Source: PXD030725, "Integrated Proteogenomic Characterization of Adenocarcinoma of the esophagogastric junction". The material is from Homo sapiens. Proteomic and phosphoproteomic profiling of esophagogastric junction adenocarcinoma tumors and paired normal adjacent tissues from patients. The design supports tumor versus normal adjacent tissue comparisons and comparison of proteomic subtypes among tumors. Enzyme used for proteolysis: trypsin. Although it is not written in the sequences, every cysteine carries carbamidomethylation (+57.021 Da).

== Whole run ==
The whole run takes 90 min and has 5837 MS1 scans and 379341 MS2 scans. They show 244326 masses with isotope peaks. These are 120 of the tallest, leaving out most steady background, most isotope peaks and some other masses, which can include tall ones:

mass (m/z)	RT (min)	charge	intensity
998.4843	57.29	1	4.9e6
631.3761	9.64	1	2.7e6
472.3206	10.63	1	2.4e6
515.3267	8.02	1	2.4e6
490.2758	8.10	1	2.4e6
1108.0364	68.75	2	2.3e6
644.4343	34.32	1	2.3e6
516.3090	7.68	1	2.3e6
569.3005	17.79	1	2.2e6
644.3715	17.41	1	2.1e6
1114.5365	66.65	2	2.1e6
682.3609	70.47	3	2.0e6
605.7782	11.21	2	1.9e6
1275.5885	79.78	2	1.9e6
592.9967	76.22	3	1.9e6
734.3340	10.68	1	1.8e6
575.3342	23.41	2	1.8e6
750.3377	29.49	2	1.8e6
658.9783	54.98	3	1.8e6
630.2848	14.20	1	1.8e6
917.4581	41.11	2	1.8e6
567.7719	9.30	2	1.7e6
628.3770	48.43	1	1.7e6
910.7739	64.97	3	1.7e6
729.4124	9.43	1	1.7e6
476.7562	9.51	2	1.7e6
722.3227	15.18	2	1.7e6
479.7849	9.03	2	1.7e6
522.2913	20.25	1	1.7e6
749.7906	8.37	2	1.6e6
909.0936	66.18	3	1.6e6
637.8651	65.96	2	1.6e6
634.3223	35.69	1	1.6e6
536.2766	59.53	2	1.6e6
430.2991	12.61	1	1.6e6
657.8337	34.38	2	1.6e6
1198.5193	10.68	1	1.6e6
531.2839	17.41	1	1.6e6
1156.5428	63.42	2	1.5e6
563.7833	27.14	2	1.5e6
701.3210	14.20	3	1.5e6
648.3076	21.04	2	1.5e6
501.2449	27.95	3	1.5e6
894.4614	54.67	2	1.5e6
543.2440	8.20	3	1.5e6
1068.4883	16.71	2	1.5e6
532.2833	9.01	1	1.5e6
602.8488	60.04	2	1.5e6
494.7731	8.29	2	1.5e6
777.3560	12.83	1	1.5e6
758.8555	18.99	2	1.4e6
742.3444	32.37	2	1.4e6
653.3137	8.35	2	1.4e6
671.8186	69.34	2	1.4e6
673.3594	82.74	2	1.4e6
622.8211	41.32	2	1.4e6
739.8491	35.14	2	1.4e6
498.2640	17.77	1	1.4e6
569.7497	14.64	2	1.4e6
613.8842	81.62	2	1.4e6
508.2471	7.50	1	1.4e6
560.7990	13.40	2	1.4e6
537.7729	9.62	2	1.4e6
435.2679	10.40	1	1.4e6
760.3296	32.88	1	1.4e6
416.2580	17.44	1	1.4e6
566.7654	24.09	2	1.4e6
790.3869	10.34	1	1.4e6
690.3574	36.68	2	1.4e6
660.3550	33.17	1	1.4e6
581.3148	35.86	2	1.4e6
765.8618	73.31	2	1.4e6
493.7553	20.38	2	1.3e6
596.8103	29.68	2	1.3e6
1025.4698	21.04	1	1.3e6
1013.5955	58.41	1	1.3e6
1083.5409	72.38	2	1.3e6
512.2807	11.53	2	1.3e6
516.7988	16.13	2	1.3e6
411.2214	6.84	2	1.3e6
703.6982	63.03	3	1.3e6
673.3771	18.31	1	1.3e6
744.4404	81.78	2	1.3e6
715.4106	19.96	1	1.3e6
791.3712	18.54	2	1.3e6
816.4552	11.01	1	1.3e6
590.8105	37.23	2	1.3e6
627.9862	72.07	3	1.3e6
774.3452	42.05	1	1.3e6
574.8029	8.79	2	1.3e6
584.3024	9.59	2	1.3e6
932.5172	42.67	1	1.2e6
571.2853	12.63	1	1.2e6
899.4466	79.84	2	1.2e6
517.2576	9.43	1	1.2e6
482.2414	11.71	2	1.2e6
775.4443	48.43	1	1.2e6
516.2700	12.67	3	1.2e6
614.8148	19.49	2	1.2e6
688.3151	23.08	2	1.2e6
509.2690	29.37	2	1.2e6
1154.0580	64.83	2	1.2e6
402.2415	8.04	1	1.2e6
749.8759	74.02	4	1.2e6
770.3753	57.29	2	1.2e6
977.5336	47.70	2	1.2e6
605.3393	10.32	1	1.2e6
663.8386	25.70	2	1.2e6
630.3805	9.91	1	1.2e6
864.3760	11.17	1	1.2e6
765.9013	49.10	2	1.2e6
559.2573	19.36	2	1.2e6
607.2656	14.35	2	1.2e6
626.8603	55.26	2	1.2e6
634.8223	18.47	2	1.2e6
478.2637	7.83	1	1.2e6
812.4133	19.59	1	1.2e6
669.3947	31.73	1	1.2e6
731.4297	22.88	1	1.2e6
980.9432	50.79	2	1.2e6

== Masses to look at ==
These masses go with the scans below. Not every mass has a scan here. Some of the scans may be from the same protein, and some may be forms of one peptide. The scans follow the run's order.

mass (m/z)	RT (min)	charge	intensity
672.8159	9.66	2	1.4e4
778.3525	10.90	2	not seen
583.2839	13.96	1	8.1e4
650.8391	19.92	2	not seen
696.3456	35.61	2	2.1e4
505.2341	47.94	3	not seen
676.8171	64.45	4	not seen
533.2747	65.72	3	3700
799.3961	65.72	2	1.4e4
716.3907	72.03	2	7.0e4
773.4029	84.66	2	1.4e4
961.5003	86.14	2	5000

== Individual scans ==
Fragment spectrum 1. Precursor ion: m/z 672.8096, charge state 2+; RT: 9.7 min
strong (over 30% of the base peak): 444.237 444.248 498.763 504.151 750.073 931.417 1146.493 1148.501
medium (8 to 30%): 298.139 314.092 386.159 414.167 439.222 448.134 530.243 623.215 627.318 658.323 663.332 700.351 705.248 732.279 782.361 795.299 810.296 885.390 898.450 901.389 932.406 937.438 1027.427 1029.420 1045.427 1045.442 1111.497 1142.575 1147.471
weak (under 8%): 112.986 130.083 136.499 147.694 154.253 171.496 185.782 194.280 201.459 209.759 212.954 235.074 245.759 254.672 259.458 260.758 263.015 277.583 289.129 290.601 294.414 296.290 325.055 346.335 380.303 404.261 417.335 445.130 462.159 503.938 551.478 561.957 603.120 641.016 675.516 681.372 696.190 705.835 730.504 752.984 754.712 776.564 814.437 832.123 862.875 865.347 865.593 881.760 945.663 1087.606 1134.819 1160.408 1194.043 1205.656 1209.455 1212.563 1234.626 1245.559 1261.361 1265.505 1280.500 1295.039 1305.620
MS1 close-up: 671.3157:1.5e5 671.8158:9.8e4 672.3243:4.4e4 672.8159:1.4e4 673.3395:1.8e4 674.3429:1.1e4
ID: VVTDDDGQAPEAK
P(correct): 95%
From: Adipocyte plasma membrane-associated protein (APMAP, Q9HDC9)
Peak labels:
298.139,int APE
444.248,y(4)
530.243,b(5)
901.389,b(9)
1027.427,y(10)-H2O
1045.442,y(10)
1146.493,y(11)
1245.559,y(12)

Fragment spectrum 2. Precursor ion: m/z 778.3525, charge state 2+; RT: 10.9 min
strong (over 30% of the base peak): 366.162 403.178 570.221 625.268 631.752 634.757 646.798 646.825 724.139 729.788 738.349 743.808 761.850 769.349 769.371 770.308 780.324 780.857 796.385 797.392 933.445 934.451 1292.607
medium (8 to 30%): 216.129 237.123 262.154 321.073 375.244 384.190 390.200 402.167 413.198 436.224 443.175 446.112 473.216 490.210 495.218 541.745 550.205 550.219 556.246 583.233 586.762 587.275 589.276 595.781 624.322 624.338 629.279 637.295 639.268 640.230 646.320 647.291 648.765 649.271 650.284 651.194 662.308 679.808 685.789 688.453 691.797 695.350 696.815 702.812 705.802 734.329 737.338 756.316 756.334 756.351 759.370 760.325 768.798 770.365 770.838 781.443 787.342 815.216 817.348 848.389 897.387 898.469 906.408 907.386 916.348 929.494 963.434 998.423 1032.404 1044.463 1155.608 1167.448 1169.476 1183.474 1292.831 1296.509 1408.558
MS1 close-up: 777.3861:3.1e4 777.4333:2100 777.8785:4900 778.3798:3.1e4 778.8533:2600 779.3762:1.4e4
ID: YTTQEHGDYSNIK
P(correct): 90%
From: Spermatogenesis-associated protein 13 (SPATA13, Q96N96)
Peak labels:
237.123,a(2)
366.162,b(3)
583.233,b(10)-NH3 2+
586.762,y(10)-H2O 2+
595.781,y(10) 2+
624.338,y(5)
637.295,y(11)-H2O 2+
648.765,b(11) 2+
649.271,b(11) 2+ M+1
696.815,y(12) 2+
760.325,b(6)
769.349,prec-H2O 2+
796.385,y(7)
797.392,y(7) M+1
817.348,b(7)
933.445,y(8)
1044.463,y(9)-H2O
1296.509,b(11)

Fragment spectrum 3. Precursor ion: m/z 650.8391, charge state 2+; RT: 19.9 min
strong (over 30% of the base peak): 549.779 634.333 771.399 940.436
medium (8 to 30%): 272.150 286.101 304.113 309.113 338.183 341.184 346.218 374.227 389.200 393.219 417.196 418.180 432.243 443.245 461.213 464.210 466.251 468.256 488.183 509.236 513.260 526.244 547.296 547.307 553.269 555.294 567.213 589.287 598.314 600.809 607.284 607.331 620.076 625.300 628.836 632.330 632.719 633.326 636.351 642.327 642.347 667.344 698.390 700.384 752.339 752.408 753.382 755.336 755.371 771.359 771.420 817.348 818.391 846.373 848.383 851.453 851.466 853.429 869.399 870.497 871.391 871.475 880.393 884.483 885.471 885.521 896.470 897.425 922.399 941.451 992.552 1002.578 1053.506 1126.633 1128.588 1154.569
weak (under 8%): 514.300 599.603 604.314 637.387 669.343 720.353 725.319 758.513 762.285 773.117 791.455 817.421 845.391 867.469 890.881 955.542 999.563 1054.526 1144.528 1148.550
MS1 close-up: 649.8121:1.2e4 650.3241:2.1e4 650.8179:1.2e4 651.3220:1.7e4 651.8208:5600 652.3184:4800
ID: SSELIHSGELTK
P(correct): 99%
From: Spermatogenesis-associated protein 13 (SPATA13, Q96N96)
Peak labels:
286.101,b(3)-H2O
304.113,b(3)
338.183,int IHS
389.200,a(4)
417.196,b(4)
547.307,y(5)
555.294,y(10)-NH3 2+
598.314,y(11)-H2O 2+
607.331,y(11) 2+
634.333,y(6)
642.327,prec-NH3 2+
667.344,b(6)
753.382,y(7)-H2O
771.399,y(7)
884.483,y(8)
940.436,b(9)
1053.506,b(10)
1154.569,b(11)

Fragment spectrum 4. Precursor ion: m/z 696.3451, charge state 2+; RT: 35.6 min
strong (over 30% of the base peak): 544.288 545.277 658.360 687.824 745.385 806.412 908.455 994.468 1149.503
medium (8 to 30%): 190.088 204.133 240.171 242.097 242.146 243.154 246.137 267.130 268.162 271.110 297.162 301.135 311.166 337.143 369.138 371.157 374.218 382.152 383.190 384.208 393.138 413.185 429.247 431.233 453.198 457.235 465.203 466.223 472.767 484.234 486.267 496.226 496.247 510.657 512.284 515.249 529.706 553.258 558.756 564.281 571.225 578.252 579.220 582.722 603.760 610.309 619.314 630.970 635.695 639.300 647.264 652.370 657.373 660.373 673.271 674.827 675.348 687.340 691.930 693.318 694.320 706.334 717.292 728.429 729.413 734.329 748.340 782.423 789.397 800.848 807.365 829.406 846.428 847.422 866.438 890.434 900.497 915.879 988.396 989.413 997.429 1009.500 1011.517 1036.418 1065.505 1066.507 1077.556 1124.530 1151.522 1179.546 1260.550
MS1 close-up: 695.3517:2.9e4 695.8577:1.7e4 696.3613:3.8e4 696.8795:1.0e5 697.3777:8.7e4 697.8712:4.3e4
ID: PGLDTYSLGGGGAAR
P(correct): 99%
From: Alpha-N-acetylglucosaminidase (NAGLU, P54802)
Peak labels:
240.171,a(3)
268.162,b(3)
374.218,y(4)
383.190,b(4)
431.233,y(5)
466.223,b(5)-H2O
484.234,b(5)
496.247,y(11)-H2O 2+
545.277,y(7)
610.309,y(13)-H2O 2+
619.314,y(13) 2+
639.300,y(14)-NH3 2+
658.360,y(8)
687.340,prec-H2O 2+
687.824,prec-NH3 2+
706.334,a(7)
734.329,b(7)
745.385,y(9)
829.406,b(8)-H2O
847.422,b(8)
890.434,y(10)-H2O
908.455,y(10)
1009.500,y(11)
1124.530,y(12)

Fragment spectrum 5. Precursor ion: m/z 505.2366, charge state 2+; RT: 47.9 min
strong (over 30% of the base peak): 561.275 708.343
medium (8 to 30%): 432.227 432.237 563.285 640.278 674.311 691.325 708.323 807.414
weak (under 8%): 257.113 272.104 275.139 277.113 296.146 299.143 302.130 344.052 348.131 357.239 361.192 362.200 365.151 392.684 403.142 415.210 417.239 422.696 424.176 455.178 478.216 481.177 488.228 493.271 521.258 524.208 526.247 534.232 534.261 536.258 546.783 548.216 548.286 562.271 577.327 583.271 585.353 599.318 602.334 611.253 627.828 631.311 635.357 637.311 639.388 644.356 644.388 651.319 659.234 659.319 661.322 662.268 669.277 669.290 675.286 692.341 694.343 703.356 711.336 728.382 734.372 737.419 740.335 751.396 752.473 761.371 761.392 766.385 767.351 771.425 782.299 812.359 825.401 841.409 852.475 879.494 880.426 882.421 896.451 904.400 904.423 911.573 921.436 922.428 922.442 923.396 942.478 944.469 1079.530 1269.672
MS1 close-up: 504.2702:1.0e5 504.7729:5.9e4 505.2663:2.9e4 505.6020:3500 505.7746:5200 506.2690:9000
ID: SDVFEAWR
P(correct): 99%
From: Alpha-N-acetylglucosaminidase (NAGLU, P54802)
Peak labels:
302.130,b(3)
361.192,y(2)
415.210,y(3)-NH3
432.237,y(3)
534.232,int FEAW
561.275,y(4)
691.325,y(5)-NH3
708.343,y(5)
807.414,y(6)
904.423,y(7)-H2O
922.442,y(7)

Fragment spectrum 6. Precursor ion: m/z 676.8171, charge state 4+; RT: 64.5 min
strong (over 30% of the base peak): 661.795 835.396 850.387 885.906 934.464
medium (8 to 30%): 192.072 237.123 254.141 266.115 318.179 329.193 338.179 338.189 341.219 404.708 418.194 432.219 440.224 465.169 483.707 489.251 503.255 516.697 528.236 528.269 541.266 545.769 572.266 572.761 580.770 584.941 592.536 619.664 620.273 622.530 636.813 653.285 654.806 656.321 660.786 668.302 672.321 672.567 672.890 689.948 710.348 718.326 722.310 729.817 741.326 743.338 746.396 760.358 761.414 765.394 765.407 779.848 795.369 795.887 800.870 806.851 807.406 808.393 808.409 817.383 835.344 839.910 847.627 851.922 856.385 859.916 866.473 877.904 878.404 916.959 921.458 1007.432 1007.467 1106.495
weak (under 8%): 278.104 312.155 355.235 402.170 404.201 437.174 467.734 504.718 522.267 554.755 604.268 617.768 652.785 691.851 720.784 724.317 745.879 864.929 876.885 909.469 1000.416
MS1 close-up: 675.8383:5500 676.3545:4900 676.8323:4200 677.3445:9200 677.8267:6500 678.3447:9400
ID: SLHDPDGLVATYISEVHEHDGHLY
P(correct): 99%
From: Adipocyte plasma membrane-associated protein (APMAP, Q9HDC9)
Peak labels:
338.179,b(3)
341.219,int GLVA
418.194,b(8) 2+
432.219,y(3)
465.169,int HDPD
467.734,b(9) 2+
489.251,y(4)
503.255,b(10) 2+
604.268,y(5)
652.785,y(11)-H2O 2+
653.285,y(11)-H2O 2+ M+1
661.795,y(11) 2+
672.321,prec-H2O 4+
672.567,prec-NH3 4+
691.851,b(13) 2+
718.326,y(12) 2+
722.310,b(7)
741.326,y(6)
817.383,b(8)-H2O
835.396,b(8)
850.387,y(14) 2+
876.885,y(15)-H2O 2+
885.906,y(15) 2+
934.464,b(9)
1007.432,y(8)
1106.495,y(9)

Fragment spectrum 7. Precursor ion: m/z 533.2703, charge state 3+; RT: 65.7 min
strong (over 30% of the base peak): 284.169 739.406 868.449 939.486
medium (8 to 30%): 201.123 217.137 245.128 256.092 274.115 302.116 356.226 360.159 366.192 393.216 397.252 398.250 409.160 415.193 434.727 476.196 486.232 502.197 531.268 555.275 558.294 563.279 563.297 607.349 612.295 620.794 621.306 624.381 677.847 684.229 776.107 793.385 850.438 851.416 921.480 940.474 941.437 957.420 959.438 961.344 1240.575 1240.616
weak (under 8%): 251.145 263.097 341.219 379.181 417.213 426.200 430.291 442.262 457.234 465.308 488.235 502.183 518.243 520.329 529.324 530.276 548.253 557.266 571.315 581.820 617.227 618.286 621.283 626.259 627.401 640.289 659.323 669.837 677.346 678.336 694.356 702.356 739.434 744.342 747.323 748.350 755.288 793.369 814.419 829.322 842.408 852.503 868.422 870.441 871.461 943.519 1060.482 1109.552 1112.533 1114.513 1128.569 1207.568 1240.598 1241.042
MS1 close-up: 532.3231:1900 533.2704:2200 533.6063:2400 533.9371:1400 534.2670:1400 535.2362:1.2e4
ID: LMLDWAEDNLIHK
P(correct): 99%
From: NACHT, LRR and PYD domains-containing protein 2 (NLRP2, Q9NX02)
Peak labels:
217.137,a(2)
245.128,b(2)
284.169,y(2)
341.219,int NLI
360.159,int MLD
397.252,y(3)
415.193,int LDW
434.727,y(7) 2+
486.232,int LDWA
563.297,y(9) 2+
607.349,y(5)-NH3
612.295,y(10)-NH3 2+
620.794,y(10) 2+
624.381,y(5)
659.323,b(5)
677.346,y(11) 2+
739.406,y(6)
850.438,y(7)-H2O
851.416,y(7)-NH3
868.449,y(7)
921.480,y(8)-H2O
939.486,y(8)
1240.598,y(10)

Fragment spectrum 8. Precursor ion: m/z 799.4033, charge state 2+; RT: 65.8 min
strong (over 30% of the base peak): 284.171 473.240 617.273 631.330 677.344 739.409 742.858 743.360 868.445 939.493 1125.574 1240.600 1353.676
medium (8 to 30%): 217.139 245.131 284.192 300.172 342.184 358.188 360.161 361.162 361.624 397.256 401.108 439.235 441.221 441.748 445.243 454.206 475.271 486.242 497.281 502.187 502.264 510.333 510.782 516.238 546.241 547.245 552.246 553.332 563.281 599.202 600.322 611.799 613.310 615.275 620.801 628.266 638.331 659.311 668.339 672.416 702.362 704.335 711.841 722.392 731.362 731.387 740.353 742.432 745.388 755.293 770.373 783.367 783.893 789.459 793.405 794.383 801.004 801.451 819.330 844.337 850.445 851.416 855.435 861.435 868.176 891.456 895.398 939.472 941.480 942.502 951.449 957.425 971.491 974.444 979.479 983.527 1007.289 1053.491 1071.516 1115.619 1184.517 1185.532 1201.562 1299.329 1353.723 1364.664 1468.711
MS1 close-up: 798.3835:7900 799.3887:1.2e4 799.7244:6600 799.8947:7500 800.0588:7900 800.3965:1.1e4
The same neutral mass as scan 7, in a different charge state and at about the same time. The peaks in common include that scan's y(2), y(3), y(6), y(7), y(8), y(10), y(10) 2+ and y(11) 2+.
ID: LMLDWAEDNLIHK
P(correct): 99%
From: NACHT, LRR and PYD domains-containing protein 2 (NLRP2, Q9NX02)
Peak labels:
217.139,a(2)
245.131,b(2)
284.171,y(2)
360.161,int MLD
397.256,y(3)
473.240,b(4)
510.333,y(4)
546.241,int MLDW
563.281,y(9) 2+
611.799,y(10)-H2O 2+
620.801,y(10) 2+
631.330,a(5)
659.311,b(5)
668.339,y(11)-H2O 2+
677.344,y(11) 2+
722.392,y(6)-NH3
739.409,y(6)
742.858,y(12) 2+
850.445,y(7)-H2O
851.416,y(7)-NH3
868.445,y(7)
939.493,y(8)
974.444,b(8)
1125.574,y(9)
1184.517,b(10)-NH3
1201.562,b(10)
1240.600,y(10)
1353.676,y(11)

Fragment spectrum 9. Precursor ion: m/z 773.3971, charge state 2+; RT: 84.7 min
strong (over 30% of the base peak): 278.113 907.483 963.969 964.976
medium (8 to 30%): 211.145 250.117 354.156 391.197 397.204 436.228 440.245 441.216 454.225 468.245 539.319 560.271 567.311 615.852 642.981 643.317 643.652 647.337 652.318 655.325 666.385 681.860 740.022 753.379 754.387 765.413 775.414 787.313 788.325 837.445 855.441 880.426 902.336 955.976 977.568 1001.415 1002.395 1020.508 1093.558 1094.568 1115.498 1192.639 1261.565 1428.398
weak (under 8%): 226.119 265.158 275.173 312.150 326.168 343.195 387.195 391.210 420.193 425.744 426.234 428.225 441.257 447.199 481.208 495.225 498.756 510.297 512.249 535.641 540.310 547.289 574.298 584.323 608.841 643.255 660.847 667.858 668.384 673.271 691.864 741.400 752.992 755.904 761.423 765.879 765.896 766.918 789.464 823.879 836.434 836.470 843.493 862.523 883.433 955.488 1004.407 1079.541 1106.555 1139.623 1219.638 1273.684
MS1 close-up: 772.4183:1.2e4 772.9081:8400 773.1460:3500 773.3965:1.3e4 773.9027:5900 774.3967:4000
ID: KDPVPDLAAWVTSF
P(correct): 99%
From: Alpha-N-acetylglucosaminidase (NAGLU, P54802)
Peak labels:
226.119,b(2)-H2O
440.245,b(4)
547.289,b(10) 2+
647.337,b(12) 2+
652.318,b(6)
681.860,b(13)-H2O 2+
765.413,b(7)
836.434,b(8)
907.483,b(9)
1093.558,b(10)
1094.568,b(10) M+1
1106.555,y(10)
1192.639,b(11)

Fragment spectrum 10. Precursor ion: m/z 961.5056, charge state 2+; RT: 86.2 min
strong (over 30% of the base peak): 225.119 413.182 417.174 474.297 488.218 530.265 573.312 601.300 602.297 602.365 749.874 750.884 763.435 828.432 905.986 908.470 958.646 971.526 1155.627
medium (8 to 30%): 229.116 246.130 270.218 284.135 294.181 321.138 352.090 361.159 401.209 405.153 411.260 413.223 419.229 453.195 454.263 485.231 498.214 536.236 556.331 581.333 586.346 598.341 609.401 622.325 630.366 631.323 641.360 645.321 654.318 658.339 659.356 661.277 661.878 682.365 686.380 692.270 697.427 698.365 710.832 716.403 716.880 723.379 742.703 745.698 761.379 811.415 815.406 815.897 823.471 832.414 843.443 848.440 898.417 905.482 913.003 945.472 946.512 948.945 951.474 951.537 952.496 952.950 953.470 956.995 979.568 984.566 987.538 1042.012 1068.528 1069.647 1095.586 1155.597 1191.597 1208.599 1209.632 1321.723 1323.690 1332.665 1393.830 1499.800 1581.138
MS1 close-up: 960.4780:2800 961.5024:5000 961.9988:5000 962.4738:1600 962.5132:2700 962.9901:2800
ID: DLMGLAINDSFLSASLVR
P(correct): 90%
From: NACHT, LRR and PYD domains-containing protein 2 (NLRP2, Q9NX02)
Peak labels:
229.116,b(2)
417.174,b(4)
474.297,y(4)
530.265,b(5)
601.300,b(6)
811.415,b(8)-NH3
828.432,b(8)
952.496,prec-H2O 2+
979.568,y(9)
1191.597,y(11)-NH3
1321.723,y(12)

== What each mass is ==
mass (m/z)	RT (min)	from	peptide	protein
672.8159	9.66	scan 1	VVTDDDGQAPEAK	APMAP
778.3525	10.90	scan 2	YTTQEHGDYSNIK	SPATA13
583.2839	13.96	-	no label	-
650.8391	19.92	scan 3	SSELIHSGELTK	SPATA13
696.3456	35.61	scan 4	PGLDTYSLGGGGAAR	NAGLU
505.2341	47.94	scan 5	SDVFEAWR	NAGLU
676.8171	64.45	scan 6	SLHDPDGLVATYISEVHEHDGHLY	APMAP
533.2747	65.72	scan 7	LMLDWAEDNLIHK	NLRP2
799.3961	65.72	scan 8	LMLDWAEDNLIHK	NLRP2
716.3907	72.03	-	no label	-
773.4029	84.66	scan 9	KDPVPDLAAWVTSF	NAGLU
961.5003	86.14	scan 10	DLMGLAINDSFLSASLVR	NLRP2

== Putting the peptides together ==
- Scans 1 and 6: 2 peptides of Adipocyte plasma membrane-associated protein (APMAP, Q9HDC9). These scans cover residues 17-29 and 376-399 of its 416 residues.
- Scans 2 and 3: 2 peptides of Spermatogenesis-associated protein 13 (SPATA13, Q96N96). These scans cover residues 396-408 and 453-464 of its 652 residues.
- Scans 4, 5 and 9: 3 peptides of Alpha-N-acetylglucosaminidase (NAGLU, P54802). These scans cover residues 60-74, 465-478 and 534-541 of its 743 residues.
- Scans 7, 8 and 10: 2 peptides of NACHT, LRR and PYD domains-containing protein 2 (NLRP2, Q9NX02). These scans cover residues 226-238 and 700-717 of its 1062 residues.